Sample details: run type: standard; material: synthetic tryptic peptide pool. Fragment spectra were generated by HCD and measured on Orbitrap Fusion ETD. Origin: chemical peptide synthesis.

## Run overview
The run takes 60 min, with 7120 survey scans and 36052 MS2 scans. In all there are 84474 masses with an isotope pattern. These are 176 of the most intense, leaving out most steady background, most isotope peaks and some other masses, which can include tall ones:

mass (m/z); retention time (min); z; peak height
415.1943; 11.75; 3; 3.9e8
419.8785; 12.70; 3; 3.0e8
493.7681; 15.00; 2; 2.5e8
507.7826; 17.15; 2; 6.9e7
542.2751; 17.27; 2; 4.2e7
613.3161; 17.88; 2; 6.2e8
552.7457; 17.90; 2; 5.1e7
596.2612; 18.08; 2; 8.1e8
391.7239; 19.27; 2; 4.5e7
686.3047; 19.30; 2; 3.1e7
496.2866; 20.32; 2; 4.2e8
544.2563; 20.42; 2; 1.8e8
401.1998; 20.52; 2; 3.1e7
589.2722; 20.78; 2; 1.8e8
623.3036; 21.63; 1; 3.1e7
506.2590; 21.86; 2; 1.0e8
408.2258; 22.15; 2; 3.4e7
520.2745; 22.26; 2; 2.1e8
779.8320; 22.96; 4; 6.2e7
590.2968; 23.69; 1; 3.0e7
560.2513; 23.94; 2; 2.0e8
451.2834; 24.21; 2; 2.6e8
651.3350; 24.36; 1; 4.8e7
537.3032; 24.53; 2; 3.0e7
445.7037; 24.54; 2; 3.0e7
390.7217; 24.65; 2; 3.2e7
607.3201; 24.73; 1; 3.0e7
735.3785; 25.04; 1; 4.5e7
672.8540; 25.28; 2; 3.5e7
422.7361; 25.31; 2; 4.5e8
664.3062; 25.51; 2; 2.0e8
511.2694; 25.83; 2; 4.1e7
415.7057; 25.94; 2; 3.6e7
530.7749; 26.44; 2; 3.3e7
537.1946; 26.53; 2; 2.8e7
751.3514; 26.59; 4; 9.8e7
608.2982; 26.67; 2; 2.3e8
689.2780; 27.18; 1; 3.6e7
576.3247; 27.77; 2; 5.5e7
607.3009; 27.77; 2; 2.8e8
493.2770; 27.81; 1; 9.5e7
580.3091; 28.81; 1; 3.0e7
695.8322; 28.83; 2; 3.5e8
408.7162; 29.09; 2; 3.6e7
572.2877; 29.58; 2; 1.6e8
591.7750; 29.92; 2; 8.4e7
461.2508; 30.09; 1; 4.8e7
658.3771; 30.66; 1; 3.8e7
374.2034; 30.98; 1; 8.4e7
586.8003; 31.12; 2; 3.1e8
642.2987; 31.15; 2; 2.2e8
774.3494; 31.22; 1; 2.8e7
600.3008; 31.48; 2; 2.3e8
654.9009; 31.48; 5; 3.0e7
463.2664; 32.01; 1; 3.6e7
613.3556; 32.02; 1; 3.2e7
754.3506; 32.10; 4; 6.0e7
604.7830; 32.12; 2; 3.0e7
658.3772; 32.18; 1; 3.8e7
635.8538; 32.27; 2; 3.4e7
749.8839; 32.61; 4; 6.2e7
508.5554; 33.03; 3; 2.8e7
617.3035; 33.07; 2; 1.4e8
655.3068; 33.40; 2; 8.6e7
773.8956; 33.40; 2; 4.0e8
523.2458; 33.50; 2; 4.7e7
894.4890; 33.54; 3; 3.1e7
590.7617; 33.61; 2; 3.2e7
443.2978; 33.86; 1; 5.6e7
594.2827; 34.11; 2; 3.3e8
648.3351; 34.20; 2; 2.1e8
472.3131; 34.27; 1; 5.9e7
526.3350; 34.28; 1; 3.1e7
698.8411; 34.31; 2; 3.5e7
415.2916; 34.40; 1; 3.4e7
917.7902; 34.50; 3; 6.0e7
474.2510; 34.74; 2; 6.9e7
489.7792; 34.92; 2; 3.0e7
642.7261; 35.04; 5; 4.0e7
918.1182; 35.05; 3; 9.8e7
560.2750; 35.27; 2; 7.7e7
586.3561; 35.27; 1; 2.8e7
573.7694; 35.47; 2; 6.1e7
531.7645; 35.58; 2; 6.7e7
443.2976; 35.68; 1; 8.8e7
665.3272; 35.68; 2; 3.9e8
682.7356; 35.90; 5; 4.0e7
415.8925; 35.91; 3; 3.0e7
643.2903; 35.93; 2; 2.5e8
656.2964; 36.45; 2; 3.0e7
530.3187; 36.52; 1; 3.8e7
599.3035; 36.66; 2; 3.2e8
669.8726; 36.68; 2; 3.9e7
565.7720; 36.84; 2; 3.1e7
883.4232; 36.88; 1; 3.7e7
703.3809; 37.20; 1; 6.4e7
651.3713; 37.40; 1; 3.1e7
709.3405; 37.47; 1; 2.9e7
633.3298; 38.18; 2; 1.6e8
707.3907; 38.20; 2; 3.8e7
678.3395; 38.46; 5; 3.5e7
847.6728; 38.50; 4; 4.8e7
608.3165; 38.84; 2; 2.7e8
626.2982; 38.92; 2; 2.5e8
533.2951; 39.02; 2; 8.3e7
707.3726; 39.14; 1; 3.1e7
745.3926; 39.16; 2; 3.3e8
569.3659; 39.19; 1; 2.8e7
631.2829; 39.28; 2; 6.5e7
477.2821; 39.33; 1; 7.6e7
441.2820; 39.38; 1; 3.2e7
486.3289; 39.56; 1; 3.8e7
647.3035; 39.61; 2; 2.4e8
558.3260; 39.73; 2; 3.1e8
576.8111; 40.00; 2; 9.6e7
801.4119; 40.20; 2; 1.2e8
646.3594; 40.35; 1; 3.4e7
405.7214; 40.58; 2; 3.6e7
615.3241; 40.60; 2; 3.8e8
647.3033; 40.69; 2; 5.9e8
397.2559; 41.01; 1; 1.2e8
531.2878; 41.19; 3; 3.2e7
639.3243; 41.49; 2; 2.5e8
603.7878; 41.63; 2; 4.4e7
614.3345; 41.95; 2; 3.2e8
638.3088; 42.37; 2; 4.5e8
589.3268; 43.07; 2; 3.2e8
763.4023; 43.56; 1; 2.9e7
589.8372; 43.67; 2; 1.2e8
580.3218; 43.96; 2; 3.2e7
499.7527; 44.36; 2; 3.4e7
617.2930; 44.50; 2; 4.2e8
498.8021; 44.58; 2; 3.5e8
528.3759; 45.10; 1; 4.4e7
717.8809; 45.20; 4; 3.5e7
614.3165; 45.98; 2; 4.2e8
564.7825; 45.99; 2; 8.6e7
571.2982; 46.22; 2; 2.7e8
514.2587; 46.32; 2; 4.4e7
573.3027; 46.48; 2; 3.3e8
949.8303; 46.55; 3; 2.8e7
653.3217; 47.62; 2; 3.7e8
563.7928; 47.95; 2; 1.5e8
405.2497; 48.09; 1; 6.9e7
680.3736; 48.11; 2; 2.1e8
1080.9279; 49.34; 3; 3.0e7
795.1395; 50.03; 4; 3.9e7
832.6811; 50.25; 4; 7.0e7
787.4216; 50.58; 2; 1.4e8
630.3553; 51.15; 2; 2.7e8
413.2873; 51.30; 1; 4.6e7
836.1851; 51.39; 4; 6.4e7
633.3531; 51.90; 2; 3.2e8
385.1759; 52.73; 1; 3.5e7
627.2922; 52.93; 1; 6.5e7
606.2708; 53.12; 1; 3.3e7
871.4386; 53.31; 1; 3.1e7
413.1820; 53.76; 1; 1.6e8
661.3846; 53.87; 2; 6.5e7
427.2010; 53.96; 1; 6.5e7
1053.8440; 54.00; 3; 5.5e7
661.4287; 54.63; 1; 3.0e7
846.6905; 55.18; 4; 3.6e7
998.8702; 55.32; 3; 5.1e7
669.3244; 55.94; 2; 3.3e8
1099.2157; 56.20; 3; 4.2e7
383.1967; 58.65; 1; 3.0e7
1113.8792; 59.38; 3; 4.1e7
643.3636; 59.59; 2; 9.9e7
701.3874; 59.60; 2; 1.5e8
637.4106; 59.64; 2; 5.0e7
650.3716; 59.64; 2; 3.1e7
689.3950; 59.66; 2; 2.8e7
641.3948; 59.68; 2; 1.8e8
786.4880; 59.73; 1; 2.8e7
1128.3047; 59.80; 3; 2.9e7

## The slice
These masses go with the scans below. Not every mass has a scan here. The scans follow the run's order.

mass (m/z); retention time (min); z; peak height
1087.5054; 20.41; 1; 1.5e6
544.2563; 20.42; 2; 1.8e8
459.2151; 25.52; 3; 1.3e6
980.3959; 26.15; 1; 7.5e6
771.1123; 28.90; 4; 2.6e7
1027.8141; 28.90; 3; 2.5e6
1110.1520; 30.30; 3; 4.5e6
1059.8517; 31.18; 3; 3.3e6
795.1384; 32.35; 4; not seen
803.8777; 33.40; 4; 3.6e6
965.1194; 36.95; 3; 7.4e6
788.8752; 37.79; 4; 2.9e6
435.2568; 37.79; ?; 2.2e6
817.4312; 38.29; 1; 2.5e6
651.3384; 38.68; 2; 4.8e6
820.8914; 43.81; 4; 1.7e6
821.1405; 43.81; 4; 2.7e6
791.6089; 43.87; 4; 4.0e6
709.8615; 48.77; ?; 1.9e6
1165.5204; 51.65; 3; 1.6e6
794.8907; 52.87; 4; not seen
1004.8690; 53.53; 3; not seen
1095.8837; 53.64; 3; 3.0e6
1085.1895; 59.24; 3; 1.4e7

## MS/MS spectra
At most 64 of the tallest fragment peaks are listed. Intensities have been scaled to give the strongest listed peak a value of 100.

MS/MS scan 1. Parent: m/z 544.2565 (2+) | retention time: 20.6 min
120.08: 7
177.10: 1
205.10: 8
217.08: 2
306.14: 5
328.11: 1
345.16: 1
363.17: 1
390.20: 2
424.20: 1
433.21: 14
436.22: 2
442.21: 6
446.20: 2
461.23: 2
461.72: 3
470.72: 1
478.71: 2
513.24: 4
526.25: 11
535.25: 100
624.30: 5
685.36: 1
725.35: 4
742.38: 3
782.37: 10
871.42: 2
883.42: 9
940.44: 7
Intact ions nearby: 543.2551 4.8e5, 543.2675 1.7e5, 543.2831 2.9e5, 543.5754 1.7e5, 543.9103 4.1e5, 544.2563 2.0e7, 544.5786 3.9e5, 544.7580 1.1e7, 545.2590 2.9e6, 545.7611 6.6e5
Assignments: 685.36 is y6, 742.38 is y7, 871.42 is y8, 436.22 is y8 2+, 217.08 is b2, 478.71 is b9 2+, 328.11 is b3-H2O, 535.25 is p-H2O 2+
Putative peptide: DTEGPRQGDL
Confidence: 85%

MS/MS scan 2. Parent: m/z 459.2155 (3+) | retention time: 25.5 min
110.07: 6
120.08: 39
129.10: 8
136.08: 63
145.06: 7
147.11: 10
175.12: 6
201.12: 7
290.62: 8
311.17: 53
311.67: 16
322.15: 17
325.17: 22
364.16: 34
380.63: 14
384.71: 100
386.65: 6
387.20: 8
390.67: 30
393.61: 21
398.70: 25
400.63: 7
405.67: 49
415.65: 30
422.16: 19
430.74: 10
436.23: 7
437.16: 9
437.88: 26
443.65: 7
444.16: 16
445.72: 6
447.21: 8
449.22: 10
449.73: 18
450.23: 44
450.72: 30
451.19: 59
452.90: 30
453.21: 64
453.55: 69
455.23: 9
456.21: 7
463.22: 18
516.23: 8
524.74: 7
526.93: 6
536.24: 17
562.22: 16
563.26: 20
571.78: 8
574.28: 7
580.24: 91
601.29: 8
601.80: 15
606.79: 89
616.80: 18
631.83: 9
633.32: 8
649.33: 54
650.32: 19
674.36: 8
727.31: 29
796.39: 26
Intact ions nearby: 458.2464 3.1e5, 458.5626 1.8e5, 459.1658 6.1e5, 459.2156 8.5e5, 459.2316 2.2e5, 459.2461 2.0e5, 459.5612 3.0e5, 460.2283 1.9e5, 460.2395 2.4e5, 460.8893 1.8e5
Assignments: 175.12 is y1, 322.15 is y2, 451.19 is y3, 580.24 is y4, 290.62 is y4 2+, 727.31 is y5, 364.16 is y5 2+, 563.26 is y8 2+, 606.79 is y9 2+, 536.24 is b4, 649.33 is b5, 325.17 is b5 2+, 796.39 is b6, 398.70 is b6 2+, 463.22 is b7 2+, 387.20 is y3-CH4SO, 516.23 is y4-CH4SO, 562.22 is y4-H2O, 437.88 is p-CH4SO 3+, 453.21 is p-H2O 3+, 120.08 is imm F, 136.08 is imm Y, 453.55 is p-H2O 3+ isotope
Putative peptide: YSRELFEEM[+15.9949]R
Confidence: 99%

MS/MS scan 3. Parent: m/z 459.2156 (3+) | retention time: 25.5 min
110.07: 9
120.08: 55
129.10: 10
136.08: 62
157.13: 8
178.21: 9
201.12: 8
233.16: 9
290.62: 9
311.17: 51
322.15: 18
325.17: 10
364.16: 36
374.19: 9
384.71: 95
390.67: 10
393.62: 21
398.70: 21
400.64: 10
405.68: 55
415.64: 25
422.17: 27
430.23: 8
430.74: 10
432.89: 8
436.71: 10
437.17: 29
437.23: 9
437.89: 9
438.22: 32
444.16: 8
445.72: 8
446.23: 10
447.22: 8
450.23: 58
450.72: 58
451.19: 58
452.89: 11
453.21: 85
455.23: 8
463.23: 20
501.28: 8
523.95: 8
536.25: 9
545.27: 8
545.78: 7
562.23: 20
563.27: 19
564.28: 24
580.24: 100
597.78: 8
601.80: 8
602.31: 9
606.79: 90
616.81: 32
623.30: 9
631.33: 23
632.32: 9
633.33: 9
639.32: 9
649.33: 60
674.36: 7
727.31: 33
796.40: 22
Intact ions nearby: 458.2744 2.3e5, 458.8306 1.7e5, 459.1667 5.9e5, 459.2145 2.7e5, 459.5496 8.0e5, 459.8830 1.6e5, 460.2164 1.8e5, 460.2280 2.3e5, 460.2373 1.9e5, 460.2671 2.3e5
The same precursor as scan 2 and at about the same time. The peaks in common include scan 2's y2, y3, y4, y4 2+, y5, y5 2+, y8 2+ and y9 2+.
Assignments: 322.15 is y2, 451.19 is y3, 580.24 is y4, 290.62 is y4 2+, 727.31 is y5, 364.16 is y5 2+, 563.27 is y8 2+, 606.79 is y9 2+, 536.25 is b4, 649.33 is b5, 325.17 is b5 2+, 796.40 is b6, 398.70 is b6 2+, 463.23 is b7 2+, 562.23 is y4-H2O, 597.78 is y9-H2O 2+, 631.33 is b5-H2O, 437.89 is p-CH4SO 3+, 453.21 is p-H2O 3+, 120.08 is imm F, 136.08 is imm Y, 632.32 is b5-H2O isotope
Putative peptide: YSRELFEEM[+15.9949]R
Confidence: 99%

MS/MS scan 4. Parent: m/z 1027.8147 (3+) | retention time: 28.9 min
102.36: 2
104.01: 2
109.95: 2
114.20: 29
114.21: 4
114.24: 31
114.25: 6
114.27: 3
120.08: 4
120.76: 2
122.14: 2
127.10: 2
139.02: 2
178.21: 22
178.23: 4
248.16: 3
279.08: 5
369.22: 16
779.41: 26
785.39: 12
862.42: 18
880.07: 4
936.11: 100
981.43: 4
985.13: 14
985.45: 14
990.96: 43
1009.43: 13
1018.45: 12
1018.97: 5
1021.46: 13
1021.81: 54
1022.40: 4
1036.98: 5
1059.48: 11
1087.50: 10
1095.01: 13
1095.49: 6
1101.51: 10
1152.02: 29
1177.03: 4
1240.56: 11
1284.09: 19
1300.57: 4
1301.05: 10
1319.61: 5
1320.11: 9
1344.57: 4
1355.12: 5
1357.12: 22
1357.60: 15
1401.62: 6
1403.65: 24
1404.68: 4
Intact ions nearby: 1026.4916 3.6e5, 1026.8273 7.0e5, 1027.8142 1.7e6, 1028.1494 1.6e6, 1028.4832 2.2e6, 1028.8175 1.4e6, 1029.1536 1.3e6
Assignments: 369.22 is y3, 779.41 is y7, 785.39 is y15 2+, 862.42 is y17 2+, 990.96 is y19 2+, 1059.48 is y20 2+, 1095.01 is y21 2+, 1240.56 is y23 2+, 1284.09 is y24 2+, 1319.61 is y25 2+, 1355.12 is y26 2+, 1403.65 is y27 2+, 936.11 is y27 3+, 985.13 is y28 3+, 1101.51 is b11, 1036.98 is b21 2+, 1087.50 is b22 2+, 1152.02 is b23 2+, 1357.12 is b27 2+, 1021.81 is p-H2O 3+, 120.08 is imm F, 985.45 is y28 3+ isotope, 1095.49 is y21 2+ isotope, 1320.11 is y25 2+ isotope, 1357.60 is b27 2+ isotope
Putative peptide: AGFPAASQYAHPC[+57.0215]PGPPTAGHTEPPSEPPR
Confidence: 90%

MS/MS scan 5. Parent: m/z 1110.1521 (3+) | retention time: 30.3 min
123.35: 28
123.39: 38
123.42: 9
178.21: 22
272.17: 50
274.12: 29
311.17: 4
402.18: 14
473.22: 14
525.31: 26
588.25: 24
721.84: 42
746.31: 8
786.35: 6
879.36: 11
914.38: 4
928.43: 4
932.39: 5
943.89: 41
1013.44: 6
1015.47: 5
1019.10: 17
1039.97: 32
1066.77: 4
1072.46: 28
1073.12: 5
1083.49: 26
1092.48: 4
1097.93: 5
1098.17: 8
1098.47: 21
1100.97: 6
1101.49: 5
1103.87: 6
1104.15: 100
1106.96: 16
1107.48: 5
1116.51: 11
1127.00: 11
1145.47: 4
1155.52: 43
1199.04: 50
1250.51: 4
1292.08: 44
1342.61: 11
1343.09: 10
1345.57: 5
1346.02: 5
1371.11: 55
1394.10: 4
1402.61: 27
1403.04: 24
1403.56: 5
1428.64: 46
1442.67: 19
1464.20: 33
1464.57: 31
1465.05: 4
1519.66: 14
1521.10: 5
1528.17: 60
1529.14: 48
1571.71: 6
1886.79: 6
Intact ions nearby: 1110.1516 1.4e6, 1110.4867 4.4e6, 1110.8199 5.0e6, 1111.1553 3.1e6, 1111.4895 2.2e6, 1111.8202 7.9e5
Assignments: 272.17 is y2, 525.31 is y5, 928.43 is y8, 1015.47 is y9, 1116.51 is y10, 1442.67 is y13, 721.84 is y13 2+, 1571.71 is y14, 786.35 is y14 2+, 1039.97 is y18 2+, 1083.49 is y19 2+, 1127.00 is y20 2+, 1155.52 is y21 2+, 1199.04 is y22 2+, 1292.08 is y23 2+, 1342.61 is y24 2+, 1371.11 is y25 2+, 1428.64 is y26 2+, 1528.17 is y28 2+, 1019.10 is y28 3+, 1072.46 is y29 3+, 274.12 is b2, 402.18 is b3, 473.22 is b4, 588.25 is b5, 746.31 is b7, 932.39 is b8, 1250.51 is b12, 879.36 is b16 2+, 1886.79 is b17, 943.89 is b17 2+, 1106.96 is b20 2+, 1529.14 is b28 2+, 1098.47 is y10-H2O, 1519.66 is y28-NH3 2+, 914.38 is b8-H2O, 1145.47 is b11-H2O, 1104.15 is p-H2O 3+, 1107.48 is b20 2+ isotope, 1343.09 is y24 2+ isotope
Putative peptide: IC[+57.0215]QADGTWSGSSPHC[+57.0215]IEPTQTSC[+57.0215]ENPGVPR
Confidence: 99%

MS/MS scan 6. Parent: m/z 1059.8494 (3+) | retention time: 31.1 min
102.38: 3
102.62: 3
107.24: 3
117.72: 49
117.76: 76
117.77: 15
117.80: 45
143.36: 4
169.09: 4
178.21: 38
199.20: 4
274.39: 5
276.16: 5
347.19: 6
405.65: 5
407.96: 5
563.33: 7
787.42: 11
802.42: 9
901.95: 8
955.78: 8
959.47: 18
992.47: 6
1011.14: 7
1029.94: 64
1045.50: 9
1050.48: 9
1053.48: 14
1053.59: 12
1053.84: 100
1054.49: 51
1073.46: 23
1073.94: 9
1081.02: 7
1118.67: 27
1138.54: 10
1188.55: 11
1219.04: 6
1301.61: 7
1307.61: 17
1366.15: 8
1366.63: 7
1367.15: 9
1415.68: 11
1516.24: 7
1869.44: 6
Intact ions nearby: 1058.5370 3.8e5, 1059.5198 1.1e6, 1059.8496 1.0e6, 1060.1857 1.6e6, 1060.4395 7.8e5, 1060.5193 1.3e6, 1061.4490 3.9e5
Assignments: 276.16 is y2, 347.19 is y3, 802.42 is y7, 1073.94 is y19 2+, 955.78 is y25 3+, 563.33 is b5, 1118.67 is b10, 787.42 is b14 2+, 901.95 is b16 2+, 959.47 is b17 2+, 1188.55 is b21 2+, 1366.63 is b24 2+, 1516.24 is b27 2+, 1053.84 is p-H2O 3+, 1367.15 is b24 2+ isotope
Putative peptide: LAQHLVQKLSPENDNDDDEDVQVEVAEK
Confidence: 90%

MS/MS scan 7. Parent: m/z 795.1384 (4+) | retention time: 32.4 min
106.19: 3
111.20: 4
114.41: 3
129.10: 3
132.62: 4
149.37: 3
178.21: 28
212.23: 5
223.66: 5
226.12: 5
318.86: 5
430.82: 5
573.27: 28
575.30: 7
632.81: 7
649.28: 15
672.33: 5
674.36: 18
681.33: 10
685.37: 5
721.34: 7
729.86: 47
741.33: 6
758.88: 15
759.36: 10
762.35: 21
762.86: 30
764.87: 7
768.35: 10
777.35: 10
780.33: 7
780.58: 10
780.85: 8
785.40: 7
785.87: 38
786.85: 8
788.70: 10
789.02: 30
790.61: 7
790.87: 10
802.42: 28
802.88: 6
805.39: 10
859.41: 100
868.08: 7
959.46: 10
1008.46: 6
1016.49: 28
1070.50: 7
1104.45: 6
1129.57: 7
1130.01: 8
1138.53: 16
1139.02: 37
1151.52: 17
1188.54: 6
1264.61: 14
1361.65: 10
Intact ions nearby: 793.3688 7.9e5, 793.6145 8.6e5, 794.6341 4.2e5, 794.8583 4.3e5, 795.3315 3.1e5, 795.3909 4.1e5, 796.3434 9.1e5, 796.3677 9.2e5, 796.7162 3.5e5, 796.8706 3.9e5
The same neutral mass as scan 6, in a different charge state. Shared peaks include that scan's b17 2+, b21 2+ and y7.
Assignments: 575.30 is y5, 674.36 is y6, 802.42 is y7, 1016.49 is y9, 573.27 is y10 2+, 802.88 is y14 2+, 959.46 is b17 2+, 721.34 is b19 3+, 1139.02 is b20 2+, 1188.54 is b21 2+, 129.10 is y1-H2O, 785.40 is y7-NH3, 1008.46 is b18-NH3 2+, 1130.01 is b20-H2O 2+, 790.61 is p-H2O 4+, 790.87 is p-NH3 4+
Putative peptide: LAQHLVQKLSPENDNDDDEDVQVEVAEK
Confidence: 90%

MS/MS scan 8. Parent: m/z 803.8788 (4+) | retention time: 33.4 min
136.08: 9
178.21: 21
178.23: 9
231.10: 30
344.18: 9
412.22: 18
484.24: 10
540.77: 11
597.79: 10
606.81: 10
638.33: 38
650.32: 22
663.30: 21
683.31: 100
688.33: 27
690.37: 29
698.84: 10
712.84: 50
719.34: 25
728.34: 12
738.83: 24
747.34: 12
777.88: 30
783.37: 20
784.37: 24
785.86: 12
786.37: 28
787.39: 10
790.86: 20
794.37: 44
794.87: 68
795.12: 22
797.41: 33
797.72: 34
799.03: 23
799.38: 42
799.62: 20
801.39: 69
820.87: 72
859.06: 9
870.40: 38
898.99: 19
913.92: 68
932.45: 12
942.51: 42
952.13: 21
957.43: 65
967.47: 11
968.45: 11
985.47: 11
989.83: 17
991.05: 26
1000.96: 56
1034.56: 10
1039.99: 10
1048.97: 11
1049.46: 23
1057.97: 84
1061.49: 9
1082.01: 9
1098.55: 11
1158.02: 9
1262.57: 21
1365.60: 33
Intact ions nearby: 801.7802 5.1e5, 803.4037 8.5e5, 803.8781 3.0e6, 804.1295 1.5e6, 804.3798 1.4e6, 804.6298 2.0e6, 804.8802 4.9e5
Assignments: 1365.60 is y12, 683.31 is y12 2+, 747.34 is y13 2+, 820.87 is y14 2+, 870.40 is y15 2+, 913.92 is y16 2+, 957.43 is y17 2+, 1000.96 is y18 2+, 1057.97 is y19 2+, 1158.02 is y21 2+, 859.06 is y23 3+, 638.33 is b6, 801.39 is b7, 985.47 is b9, 1098.55 is b10, 606.81 is b11 2+, 650.32 is b12 2+, 738.83 is y13-NH3 2+, 1048.97 is y19-H2O 2+, 1049.46 is y19-NH3 2+, 783.37 is b7-H2O, 784.37 is b7-NH3, 967.47 is b9-H2O, 968.45 is b9-NH3, 484.24 is b9-H2O 2+, 540.77 is b10-H2O 2+, 597.79 is b11-H2O 2+, 728.34 is b14-H2O 2+, 777.88 is b15-H2O 2+, 799.38 is p-H2O 4+, 799.62 is p-NH3 4+, 412.22 is int. PSLN, 136.08 is imm Y
Putative peptide: QTHTAVYPSLNSSSVFQPNPDNHSVNDEK
Confidence: 90%

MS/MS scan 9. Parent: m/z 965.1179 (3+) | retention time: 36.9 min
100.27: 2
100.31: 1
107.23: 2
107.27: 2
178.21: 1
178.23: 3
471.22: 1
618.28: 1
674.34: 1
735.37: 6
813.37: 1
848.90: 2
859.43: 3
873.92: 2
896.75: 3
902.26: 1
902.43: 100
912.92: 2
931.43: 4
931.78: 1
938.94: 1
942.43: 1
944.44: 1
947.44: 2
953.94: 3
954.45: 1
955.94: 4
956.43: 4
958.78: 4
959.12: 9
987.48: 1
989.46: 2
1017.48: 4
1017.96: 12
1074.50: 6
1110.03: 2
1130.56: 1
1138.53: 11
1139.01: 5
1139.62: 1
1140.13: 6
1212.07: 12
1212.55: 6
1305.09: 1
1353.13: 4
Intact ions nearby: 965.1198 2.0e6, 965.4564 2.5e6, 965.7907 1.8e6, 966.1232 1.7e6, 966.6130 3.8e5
Assignments: 674.34 is y6, 1017.48 is y11, 1130.56 is y12, 735.37 is y16 2+, 873.92 is y18 2+, 953.94 is y19 2+, 989.46 is y20 2+, 1017.96 is y21 2+, 1074.50 is y22 2+, 1110.03 is y23 2+, 1138.53 is y24 2+, 1212.07 is y25 2+, 1353.13 is y28 2+, 902.43 is y28 3+, 931.43 is y29 3+, 471.22 is b5, 618.28 is b6, 859.43 is b9, 987.48 is b11, 959.12 is p-H2O 3+, 931.78 is y29 3+ isotope, 1139.01 is y24 2+ isotope, 1212.55 is y25 2+ isotope
Putative peptide: TSPGQFGALGAC[+57.0215]YNPGGQLGGASAGAYHAR
Confidence: 90%

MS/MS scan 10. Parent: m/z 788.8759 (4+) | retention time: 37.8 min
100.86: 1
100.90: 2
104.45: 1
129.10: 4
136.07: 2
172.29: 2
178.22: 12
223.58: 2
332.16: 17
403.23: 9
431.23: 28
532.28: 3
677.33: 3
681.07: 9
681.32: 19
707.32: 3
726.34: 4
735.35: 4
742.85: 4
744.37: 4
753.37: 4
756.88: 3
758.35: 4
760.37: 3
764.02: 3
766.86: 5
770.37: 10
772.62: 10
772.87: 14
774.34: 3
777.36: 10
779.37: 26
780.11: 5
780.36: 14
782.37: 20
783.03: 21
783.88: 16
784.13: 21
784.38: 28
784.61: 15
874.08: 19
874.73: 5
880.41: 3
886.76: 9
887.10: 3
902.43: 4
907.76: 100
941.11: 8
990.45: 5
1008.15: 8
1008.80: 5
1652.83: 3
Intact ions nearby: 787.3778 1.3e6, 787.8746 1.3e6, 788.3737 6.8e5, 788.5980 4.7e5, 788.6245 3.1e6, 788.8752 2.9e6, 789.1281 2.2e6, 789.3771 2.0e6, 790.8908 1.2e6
Assignments: none
Putative peptide: unknown

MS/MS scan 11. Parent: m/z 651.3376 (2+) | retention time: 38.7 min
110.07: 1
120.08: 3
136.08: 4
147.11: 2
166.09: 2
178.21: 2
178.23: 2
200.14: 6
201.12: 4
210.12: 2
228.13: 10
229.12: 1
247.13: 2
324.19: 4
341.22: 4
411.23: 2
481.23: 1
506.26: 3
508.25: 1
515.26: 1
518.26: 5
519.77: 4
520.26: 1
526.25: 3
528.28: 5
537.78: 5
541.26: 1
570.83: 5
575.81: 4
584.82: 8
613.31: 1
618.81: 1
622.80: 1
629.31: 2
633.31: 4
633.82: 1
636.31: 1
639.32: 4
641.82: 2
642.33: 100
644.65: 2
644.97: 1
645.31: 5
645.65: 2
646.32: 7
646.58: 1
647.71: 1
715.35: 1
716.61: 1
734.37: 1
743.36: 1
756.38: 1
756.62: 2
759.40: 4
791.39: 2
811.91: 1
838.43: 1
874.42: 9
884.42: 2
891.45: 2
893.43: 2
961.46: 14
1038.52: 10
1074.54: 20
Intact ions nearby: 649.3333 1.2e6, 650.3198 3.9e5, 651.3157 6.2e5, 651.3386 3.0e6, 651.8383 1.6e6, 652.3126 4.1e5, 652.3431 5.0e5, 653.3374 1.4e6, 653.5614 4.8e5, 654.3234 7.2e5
Assignments: 247.13 is y2, 518.26 is y4, 646.32 is y5, 759.40 is y6, 874.42 is y7, 961.46 is y8, 481.23 is y8 2+, 1074.54 is y9, 537.78 is y9 2+, 228.13 is b2, 341.22 is b3, 528.28 is b9 2+, 584.82 is b10 2+, 229.12 is y2-H2O, 210.12 is b2-H2O, 324.19 is b3-NH3, 411.23 is b4-NH3, 526.25 is b5-NH3, 1038.52 is b9-NH3, 519.77 is b9-NH3 2+, 575.81 is b10-H2O 2+, 200.14 is a2, 642.33 is p-H2O 2+, 201.12 is int. LS, 520.26 is b9-NH3 2+ isotope
Putative peptide: QVLSDLQRDLD
Confidence: 99%

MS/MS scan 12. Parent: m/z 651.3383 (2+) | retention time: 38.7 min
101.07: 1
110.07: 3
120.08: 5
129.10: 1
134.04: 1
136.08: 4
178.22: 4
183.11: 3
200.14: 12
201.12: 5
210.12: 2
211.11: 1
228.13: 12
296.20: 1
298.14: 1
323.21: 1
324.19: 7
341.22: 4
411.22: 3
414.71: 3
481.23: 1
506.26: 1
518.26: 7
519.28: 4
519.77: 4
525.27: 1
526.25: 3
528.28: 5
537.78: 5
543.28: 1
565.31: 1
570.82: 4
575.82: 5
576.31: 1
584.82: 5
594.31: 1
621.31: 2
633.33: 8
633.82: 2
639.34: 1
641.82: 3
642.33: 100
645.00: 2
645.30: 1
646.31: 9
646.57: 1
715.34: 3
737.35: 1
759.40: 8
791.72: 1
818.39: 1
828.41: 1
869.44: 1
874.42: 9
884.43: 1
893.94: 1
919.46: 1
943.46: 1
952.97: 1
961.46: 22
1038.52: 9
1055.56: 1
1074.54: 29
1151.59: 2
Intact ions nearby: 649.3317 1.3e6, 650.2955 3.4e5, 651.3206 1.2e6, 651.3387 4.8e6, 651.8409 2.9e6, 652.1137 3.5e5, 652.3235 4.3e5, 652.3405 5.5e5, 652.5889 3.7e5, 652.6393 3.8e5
The same precursor as scan 11 and at about the same time. Recurring here: scan 11's y4, y5, y6, y7, y8, y8 2+, y9 and y9 2+.
Assignments: 134.04 is y1, 518.26 is y4, 646.31 is y5, 759.40 is y6, 874.42 is y7, 961.46 is y8, 481.23 is y8 2+, 1074.54 is y9, 537.78 is y9 2+, 228.13 is b2, 341.22 is b3, 543.28 is b5, 1055.56 is b9, 528.28 is b9 2+, 584.82 is b10 2+, 943.46 is y8-H2O, 210.12 is b2-H2O, 211.11 is b2-NH3, 323.21 is b3-H2O, 324.19 is b3-NH3, 411.22 is b4-NH3, 525.27 is b5-H2O, 526.25 is b5-NH3, 639.34 is b6-NH3, 1038.52 is b9-NH3, 519.28 is b9-H2O 2+, 519.77 is b9-NH3 2+, 1151.59 is b10-NH3, 575.82 is b10-H2O 2+, 576.31 is b10-NH3 2+, 101.07 is a1, 200.14 is a2, 642.33 is p-H2O 2+, 183.11 is int. LS-H2O, 201.12 is int. LS
Putative peptide: QVLSDLQRDLD
Confidence: 99%

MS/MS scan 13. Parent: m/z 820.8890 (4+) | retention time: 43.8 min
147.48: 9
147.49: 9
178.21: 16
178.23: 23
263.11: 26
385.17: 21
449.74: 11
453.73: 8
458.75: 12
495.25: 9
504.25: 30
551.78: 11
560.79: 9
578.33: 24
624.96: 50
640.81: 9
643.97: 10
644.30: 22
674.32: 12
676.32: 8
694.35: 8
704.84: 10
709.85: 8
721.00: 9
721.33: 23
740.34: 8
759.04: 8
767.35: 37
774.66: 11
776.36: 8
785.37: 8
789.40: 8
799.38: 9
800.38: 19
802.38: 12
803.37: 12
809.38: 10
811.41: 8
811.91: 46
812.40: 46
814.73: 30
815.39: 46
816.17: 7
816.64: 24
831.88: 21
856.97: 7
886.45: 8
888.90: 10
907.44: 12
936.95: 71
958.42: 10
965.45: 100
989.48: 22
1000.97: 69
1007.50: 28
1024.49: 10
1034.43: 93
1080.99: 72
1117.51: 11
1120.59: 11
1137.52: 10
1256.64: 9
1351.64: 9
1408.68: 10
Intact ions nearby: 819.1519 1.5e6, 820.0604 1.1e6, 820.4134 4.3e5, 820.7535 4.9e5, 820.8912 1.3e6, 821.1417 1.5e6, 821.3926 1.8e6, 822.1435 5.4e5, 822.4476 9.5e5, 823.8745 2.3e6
Assignments: 1034.43 is y8, 674.32 is y11 2+, 709.85 is y12 2+, 767.35 is y13 2+, 831.88 is y14 2+, 936.95 is y16 2+, 624.96 is y16 3+, 965.45 is y17 2+, 643.97 is y17 3+, 1000.97 is y18 2+, 1080.99 is y19 2+, 721.00 is y19 3+, 1137.52 is y20 2+, 578.33 is b5, 453.73 is b8 2+, 1007.50 is b9, 504.25 is b9 2+, 1120.59 is b10, 560.79 is b10 2+, 640.81 is b11 2+, 1351.64 is b12, 676.32 is b12 2+, 1408.68 is b13, 704.84 is b13 2+, 989.48 is b9-H2O, 495.25 is b9-H2O 2+, 551.78 is b10-H2O 2+, 816.64 is p-NH3 4+, 644.30 is y17 3+ isotope
Putative peptide: VVHELPAC[+57.0215]TLC[+57.0215]AGPLEDAVTIPC[+57.0215]GHTFC[+57.0215]R
Confidence: 90%

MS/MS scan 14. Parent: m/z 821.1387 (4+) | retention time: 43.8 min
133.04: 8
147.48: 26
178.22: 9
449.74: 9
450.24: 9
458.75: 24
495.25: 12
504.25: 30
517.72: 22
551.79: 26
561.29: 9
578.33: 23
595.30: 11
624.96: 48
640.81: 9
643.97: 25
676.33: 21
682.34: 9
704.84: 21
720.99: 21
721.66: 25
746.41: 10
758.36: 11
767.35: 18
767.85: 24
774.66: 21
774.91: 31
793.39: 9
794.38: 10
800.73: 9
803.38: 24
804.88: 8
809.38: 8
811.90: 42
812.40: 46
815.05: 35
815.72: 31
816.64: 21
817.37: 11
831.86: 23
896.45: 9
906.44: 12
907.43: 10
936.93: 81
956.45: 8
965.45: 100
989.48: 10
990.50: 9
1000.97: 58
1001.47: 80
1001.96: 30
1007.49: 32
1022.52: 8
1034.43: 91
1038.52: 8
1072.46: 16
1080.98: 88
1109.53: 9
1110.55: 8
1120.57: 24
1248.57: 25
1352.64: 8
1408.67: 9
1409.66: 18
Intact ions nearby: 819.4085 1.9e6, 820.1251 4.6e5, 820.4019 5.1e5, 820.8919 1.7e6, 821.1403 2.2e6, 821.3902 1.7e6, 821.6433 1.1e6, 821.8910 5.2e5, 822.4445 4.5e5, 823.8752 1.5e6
Assignments: 1034.43 is y8, 517.72 is y8 2+, 1248.57 is y10, 767.35 is y13 2+, 831.86 is y14 2+, 936.93 is y16 2+, 624.96 is y16 3+, 965.45 is y17 2+, 643.97 is y17 3+, 1000.97 is y18 2+, 1080.98 is y19 2+, 720.99 is y19 3+, 578.33 is b5, 746.41 is b7, 906.44 is b8, 1007.49 is b9, 504.25 is b9 2+, 1120.57 is b10, 640.81 is b11 2+, 676.33 is b12 2+, 1408.67 is b13, 704.84 is b13 2+, 758.36 is y13-H2O 2+, 956.45 is y17-H2O 2+, 1072.46 is y19-NH3 2+, 989.48 is b9-H2O, 495.25 is b9-H2O 2+, 551.79 is b10-H2O 2+, 816.64 is p-NH3 4+, 133.04 is imm C(cam), 767.85 is y13 2+ isotope, 907.43 is b8 isotope, 1001.47 is y18 2+ isotope, 1001.96 is y18 2+ 2nd isotope, 1409.66 is b13 isotope
Putative peptide: VVHELPAC[+57.0215]TLC[+57.0215]AGPLEDAVTIPC[+57.0215]GHTFC[+57.0215]R at M+1
Confidence: 40%

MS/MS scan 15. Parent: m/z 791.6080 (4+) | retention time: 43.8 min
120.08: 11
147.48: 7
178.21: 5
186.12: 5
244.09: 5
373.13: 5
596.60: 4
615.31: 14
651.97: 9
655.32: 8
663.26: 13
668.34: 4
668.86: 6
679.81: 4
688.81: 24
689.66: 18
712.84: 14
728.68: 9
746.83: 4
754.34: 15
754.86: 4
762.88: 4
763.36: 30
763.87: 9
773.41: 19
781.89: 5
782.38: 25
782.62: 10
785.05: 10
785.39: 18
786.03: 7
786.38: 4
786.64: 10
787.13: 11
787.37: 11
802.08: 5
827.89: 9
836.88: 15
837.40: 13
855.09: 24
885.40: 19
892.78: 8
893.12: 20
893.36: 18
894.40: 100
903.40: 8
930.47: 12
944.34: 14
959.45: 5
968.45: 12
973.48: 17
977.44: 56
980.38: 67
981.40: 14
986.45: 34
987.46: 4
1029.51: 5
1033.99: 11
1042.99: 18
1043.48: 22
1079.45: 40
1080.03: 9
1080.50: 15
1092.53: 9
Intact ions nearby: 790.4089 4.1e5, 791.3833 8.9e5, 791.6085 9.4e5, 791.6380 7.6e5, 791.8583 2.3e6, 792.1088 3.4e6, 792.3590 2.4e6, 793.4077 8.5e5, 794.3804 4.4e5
Assignments: 663.26 is y5, 893.36 is y7, 980.38 is y8, 1079.45 is y9, 688.81 is y12 2+, 655.32 is b12 2+, 712.84 is b13 2+, 763.36 is b14 2+, 836.88 is b15 2+, 894.40 is b16 2+, 596.60 is b16 3+, 986.45 is b18 2+, 1042.99 is b19 2+, 1092.53 is b20 2+, 728.68 is b20 3+, 679.81 is y12-H2O 2+, 827.89 is b15-H2O 2+, 885.40 is b16-H2O 2+, 977.44 is b18-H2O 2+, 1033.99 is b19-H2O 2+, 120.08 is imm F, 763.87 is b14 2+ isotope, 981.40 is y8 isotope, 1043.48 is b19 2+ isotope
Putative peptide: HTAPVSPHSTFFDTFDPSLVSTEDEEDR
Confidence: 90%

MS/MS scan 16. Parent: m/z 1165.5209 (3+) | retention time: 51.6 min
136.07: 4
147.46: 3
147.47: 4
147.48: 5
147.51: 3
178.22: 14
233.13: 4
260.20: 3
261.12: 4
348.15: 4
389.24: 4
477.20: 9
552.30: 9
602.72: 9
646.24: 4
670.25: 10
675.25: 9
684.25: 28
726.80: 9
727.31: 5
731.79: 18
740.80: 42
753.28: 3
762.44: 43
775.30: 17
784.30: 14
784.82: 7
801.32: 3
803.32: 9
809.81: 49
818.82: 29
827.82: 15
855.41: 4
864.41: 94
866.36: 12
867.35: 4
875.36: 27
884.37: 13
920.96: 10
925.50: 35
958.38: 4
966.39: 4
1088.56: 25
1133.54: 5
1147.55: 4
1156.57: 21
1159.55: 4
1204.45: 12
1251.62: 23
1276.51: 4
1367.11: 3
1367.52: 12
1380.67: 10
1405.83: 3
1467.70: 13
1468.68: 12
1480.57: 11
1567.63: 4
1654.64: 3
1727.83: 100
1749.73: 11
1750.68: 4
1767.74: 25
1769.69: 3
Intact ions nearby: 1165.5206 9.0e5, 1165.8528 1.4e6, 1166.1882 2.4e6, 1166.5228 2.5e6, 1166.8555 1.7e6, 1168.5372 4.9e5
Assignments: 260.20 is y2, 389.24 is y3, 552.30 is y4, 762.44 is y6, 925.50 is y7, 1088.56 is y8, 1251.62 is y9, 1380.67 is y10, 1467.70 is y11, 1727.83 is y13, 864.41 is y13 2+, 920.96 is y14 2+, 958.38 is b9, 1204.45 is b11, 602.72 is b11 2+, 1367.52 is b12, 684.25 is b12 2+, 1480.57 is b13, 740.80 is b13 2+, 1567.63 is b14, 784.30 is b14 2+, 1654.64 is b15, 827.82 is b15 2+, 1767.74 is b16, 884.37 is b16 2+, 855.41 is y13-H2O 2+, 675.25 is b12-H2O 2+, 731.79 is b13-H2O 2+, 775.30 is b14-H2O 2+, 818.82 is b15-H2O 2+, 1749.73 is b16-H2O, 1750.68 is b16-NH3, 875.36 is b16-H2O 2+, 1276.51 is b22-H2O 2+, 233.13 is int. PY-CO, 261.12 is int. PY, 348.15 is int. PYS, 477.20 is int. PYSE, 803.32 is int. PYSEYY, 136.07 is imm Y, 1468.68 is y11 isotope
Putative peptide: TASQHC[+57.0215]GSEMDYLSSLPYSEYYYPIYEIK
Confidence: 99%

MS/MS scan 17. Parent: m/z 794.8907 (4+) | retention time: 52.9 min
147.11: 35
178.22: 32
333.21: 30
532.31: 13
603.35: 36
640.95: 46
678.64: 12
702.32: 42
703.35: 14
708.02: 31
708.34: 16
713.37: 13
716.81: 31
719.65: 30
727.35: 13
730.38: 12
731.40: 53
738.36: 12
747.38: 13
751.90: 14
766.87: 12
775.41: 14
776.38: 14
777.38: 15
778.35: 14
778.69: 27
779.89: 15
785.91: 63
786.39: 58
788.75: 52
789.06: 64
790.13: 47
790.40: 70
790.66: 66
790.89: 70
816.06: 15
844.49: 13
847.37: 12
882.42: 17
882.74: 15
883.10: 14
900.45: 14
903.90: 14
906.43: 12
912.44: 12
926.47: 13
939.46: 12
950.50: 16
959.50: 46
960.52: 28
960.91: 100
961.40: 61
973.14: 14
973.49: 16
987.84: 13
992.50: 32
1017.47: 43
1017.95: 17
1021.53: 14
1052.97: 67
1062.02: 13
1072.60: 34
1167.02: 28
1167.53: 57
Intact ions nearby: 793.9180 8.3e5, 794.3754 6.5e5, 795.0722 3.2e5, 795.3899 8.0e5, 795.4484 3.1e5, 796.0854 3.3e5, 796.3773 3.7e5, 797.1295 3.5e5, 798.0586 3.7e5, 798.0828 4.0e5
Assignments: 147.11 is y1, 333.21 is y3, 532.31 is y5, 603.35 is y6, 731.40 is y7, 844.49 is y8, 959.50 is y9, 1072.60 is y10, 716.81 is b12 2+, 960.91 is b16 2+, 640.95 is b16 3+, 1017.47 is b17 2+, 678.64 is b17 3+, 1052.97 is b18 2+, 702.32 is b18 3+, 1167.02 is b20 2+, 778.35 is b20 3+, 816.06 is b21 3+, 882.42 is b23 3+, 790.40 is p-H2O 4+, 778.69 is b20 3+ isotope, 790.66 is p-H2O 4+ isotope, 790.89 is p-H2O 4+ 2nd isotope, 960.52 is y9 isotope, 961.40 is b16 2+ isotope, 1167.53 is b20 2+ isotope
Putative peptide: YLHC[+57.0215]HGVSDTFDPYLDIALDIQAAQSVK
Confidence: 90%

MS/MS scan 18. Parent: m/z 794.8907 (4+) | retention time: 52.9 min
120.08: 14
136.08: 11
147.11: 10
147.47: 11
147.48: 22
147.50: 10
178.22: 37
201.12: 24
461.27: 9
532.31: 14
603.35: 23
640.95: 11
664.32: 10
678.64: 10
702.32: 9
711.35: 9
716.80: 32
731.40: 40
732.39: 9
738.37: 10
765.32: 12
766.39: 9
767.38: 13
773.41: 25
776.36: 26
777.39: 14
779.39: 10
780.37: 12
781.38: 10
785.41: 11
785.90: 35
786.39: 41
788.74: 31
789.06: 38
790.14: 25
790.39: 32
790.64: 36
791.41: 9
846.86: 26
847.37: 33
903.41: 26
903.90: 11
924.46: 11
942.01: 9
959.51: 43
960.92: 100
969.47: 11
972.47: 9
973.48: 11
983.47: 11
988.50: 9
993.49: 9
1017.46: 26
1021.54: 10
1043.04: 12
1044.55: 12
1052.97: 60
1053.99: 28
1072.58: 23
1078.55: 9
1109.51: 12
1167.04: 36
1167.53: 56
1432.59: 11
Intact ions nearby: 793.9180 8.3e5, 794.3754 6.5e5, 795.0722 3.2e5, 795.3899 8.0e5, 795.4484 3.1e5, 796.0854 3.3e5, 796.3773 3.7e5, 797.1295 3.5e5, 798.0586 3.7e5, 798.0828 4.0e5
Same precursor as scan 17 and at about the same time. The peaks in common include that scan's b18 3+, b20 2+, y1, y5, y6, y7, y9 and y10.
Assignments: 147.11 is y1, 461.27 is y4, 532.31 is y5, 603.35 is y6, 731.40 is y7, 959.51 is y9, 1072.58 is y10, 1432.59 is b12, 716.80 is b12 2+, 765.32 is b13 2+, 846.86 is b14 2+, 903.41 is b15 2+, 960.92 is b16 2+, 640.95 is b16 3+, 1017.46 is b17 2+, 678.64 is b17 3+, 1052.97 is b18 2+, 702.32 is b18 3+, 1109.51 is b19 2+, 1167.04 is b20 2+, 790.39 is p-H2O 4+, 790.64 is p-NH3 4+, 120.08 is imm F, 136.08 is imm Y, 732.39 is y7 isotope, 847.37 is b14 2+ isotope, 903.90 is b15 2+ isotope, 1167.53 is b20 2+ isotope
Putative peptide: YLHC[+57.0215]HGVSDTFDPYLDIALDIQAAQSVK
Confidence: 99%

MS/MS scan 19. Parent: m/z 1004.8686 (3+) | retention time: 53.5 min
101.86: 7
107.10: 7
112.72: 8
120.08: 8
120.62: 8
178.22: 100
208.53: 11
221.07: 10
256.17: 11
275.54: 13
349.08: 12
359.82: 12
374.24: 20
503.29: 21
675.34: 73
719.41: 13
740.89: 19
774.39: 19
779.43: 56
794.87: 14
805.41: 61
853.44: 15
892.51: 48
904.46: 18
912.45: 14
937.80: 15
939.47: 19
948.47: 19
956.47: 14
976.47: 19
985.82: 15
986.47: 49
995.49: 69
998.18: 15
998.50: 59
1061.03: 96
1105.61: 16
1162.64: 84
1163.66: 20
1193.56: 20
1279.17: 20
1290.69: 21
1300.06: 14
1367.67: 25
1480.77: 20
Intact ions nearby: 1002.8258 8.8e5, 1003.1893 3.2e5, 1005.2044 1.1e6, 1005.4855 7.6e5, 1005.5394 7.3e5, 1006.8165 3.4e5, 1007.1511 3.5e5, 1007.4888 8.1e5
Assignments: 374.24 is y3, 503.29 is y4, 779.43 is y6, 892.51 is y7, 1105.61 is y9, 1162.64 is y10, 1290.69 is y11, 1367.67 is b13, 1480.77 is b14, 740.89 is b14 2+, 805.41 is b15 2+, 1061.03 is b20 2+, 675.34 is b13-H2O 2+, 853.44 is b16-NH3 2+, 1163.66 is y10 isotope
Putative peptide: DLIISISHDNTSALELQGNVIYLEVQK
Confidence: 90%

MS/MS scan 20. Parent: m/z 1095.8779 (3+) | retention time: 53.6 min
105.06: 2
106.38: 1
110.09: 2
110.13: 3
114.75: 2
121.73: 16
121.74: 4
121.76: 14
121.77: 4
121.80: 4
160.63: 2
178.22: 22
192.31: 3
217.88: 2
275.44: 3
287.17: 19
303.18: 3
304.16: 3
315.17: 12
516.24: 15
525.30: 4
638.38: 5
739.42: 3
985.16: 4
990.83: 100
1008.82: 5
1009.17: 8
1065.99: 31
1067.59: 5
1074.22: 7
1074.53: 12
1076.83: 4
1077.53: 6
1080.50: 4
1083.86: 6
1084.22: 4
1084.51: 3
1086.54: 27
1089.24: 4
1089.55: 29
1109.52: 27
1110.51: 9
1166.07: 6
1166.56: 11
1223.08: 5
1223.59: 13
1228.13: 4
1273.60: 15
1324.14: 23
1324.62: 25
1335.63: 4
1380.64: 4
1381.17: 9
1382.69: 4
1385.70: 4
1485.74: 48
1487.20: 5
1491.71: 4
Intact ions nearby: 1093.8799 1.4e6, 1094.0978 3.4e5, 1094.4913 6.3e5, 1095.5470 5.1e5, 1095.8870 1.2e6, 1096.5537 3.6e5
Assignments: 304.16 is y2, 516.24 is y4, 1065.99 is y18 2+, 1109.52 is y19 2+, 1166.07 is y20 2+, 1223.08 is y21 2+, 1273.60 is y22 2+, 1324.14 is y23 2+, 1380.64 is y24 2+, 1485.74 is y26 2+, 315.17 is b4, 525.30 is b6, 638.38 is b7, 739.42 is b8, 1067.59 is b11, 1077.53 is y19-CH4SO 2+, 287.17 is a4, 1074.22 is p-CH4SO 3+, 1089.55 is p-H2O 3+, 1166.56 is y20 2+ isotope, 1223.59 is y21 2+ isotope, 1324.62 is y23 2+ isotope
Putative peptide: GSGIPLLTTNLSPQC[+57.0215]LSLLHAM[+15.9949]VAYDPDER at M+1
Confidence: 90%

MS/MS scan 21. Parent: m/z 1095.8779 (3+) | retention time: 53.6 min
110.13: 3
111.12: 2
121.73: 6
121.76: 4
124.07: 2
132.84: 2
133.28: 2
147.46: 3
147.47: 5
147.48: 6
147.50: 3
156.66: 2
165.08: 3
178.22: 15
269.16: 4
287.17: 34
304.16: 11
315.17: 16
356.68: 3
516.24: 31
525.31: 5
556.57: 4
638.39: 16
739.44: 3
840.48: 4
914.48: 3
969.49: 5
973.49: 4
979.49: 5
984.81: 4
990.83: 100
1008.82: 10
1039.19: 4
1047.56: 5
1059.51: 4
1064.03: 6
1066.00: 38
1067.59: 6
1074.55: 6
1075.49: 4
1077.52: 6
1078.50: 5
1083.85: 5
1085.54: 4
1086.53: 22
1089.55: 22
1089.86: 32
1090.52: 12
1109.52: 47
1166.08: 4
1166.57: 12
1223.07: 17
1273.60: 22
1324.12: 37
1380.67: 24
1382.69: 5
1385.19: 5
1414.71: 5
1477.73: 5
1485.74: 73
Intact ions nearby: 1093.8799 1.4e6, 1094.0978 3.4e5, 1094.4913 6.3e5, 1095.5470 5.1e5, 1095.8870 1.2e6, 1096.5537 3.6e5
Assignments: 304.16 is y2, 516.24 is y4, 1066.00 is y18 2+, 1109.52 is y19 2+, 1166.08 is y20 2+, 1223.07 is y21 2+, 1273.60 is y22 2+, 1324.12 is y23 2+, 1380.67 is y24 2+, 1485.74 is y26 2+, 315.17 is b4, 525.31 is b6, 638.39 is b7, 739.44 is b8, 840.48 is b9, 1067.59 is b11, 1385.19 is b26 2+, 1077.52 is y19-CH4SO 2+, 287.17 is a4, 1089.55 is p-H2O 3+, 1089.86 is p-NH3 3+, 1166.57 is y20 2+ isotope
Putative peptide: GSGIPLLTTNLSPQC[+57.0215]LSLLHAM[+15.9949]VAYDPDER at M+1
Confidence: 75%

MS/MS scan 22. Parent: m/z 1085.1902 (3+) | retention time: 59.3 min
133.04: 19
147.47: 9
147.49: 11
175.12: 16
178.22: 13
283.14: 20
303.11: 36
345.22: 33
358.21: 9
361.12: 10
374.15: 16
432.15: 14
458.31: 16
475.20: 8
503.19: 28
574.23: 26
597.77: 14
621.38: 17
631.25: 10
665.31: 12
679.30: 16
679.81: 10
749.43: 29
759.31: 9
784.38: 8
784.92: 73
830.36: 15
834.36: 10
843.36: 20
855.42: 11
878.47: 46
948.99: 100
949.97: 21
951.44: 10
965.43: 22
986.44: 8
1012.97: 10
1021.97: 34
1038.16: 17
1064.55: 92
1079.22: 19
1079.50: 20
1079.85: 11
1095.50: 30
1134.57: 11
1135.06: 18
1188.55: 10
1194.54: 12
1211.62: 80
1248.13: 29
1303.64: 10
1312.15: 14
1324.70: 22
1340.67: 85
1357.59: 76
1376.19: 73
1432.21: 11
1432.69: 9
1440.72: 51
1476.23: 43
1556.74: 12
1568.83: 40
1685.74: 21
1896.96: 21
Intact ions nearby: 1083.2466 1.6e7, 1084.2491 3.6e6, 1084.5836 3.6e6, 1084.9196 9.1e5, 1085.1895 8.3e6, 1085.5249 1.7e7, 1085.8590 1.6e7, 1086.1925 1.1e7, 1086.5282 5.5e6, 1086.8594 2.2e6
Assignments: 175.12 is y1, 345.22 is y3, 458.31 is y4, 749.43 is y6, 878.47 is y7, 1064.55 is y8, 1211.62 is y9, 1324.70 is y10, 1568.83 is y12, 784.92 is y12 2+, 1896.96 is y16, 948.99 is y16 2+, 1134.57 is y19 2+, 1248.13 is y22 2+, 1312.15 is y23 2+, 1340.67 is y24 2+, 1376.19 is y25 2+, 1440.72 is y26 2+, 1476.23 is y27 2+, 303.11 is b3, 374.15 is b4, 503.19 is b5, 574.23 is b6, 631.25 is b7, 759.31 is b8, 830.36 is b9, 986.44 is b11, 1194.54 is b13, 597.77 is b13 2+, 1357.59 is b14, 679.30 is b14 2+, 1685.74 is b18, 843.36 is b18 2+, 965.43 is b20 2+, 1021.97 is b21 2+, 1095.50 is b22 2+, 1188.55 is b23 2+, 1303.64 is y23-NH3 2+, 1432.21 is y26-NH3 2+, 834.36 is b18-H2O 2+, 1012.97 is b21-H2O 2+, 475.20 is a5, 358.21 is int. PFL, 361.12 is int. C[+57.0215]AE, 432.15 is int. AC[+57.0215]AE, 133.04 is imm C(cam), 679.81 is b14 2+ isotope, 1135.06 is y19 2+ isotope
Putative peptide: AAC[+57.0215]AEAGQAGVHAYPSGSPFLFWEQYLGLR
Confidence: 99%

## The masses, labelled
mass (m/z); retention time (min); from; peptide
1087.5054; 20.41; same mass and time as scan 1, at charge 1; DTEGPRQGDL
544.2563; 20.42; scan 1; DTEGPRQGDL
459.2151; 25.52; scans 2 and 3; YSRELFEEM[+15.9949]R
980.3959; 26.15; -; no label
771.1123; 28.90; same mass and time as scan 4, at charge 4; AGFPAASQYAHPC[+57.0215]PGPPTAGHTEPPSEPPR
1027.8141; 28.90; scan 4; AGFPAASQYAHPC[+57.0215]PGPPTAGHTEPPSEPPR
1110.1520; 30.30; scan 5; IC[+57.0215]QADGTWSGSSPHC[+57.0215]IEPTQTSC[+57.0215]ENPGVPR
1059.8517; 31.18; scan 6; LAQHLVQKLSPENDNDDDEDVQVEVAEK
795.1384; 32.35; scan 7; LAQHLVQKLSPENDNDDDEDVQVEVAEK
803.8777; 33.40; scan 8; QTHTAVYPSLNSSSVFQPNPDNHSVNDEK
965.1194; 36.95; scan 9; TSPGQFGALGAC[+57.0215]YNPGGQLGGASAGAYHAR
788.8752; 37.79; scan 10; no label
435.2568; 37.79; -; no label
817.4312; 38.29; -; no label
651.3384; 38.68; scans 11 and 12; QVLSDLQRDLD
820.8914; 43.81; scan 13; VVHELPAC[+57.0215]TLC[+57.0215]AGPLEDAVTIPC[+57.0215]GHTFC[+57.0215]R
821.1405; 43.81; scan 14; VVHELPAC[+57.0215]TLC[+57.0215]AGPLEDAVTIPC[+57.0215]GHTFC[+57.0215]R at M+1 (only a guess)
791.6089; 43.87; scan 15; HTAPVSPHSTFFDTFDPSLVSTEDEEDR
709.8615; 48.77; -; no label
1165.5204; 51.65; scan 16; TASQHC[+57.0215]GSEMDYLSSLPYSEYYYPIYEIK
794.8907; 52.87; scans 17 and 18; YLHC[+57.0215]HGVSDTFDPYLDIALDIQAAQSVK
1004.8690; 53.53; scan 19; DLIISISHDNTSALELQGNVIYLEVQK
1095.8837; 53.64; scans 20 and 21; GSGIPLLTTNLSPQC[+57.0215]LSLLHAM[+15.9949]VAYDPDER at M+1
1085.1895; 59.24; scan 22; AAC[+57.0215]AEAGQAGVHAYPSGSPFLFWEQYLGLR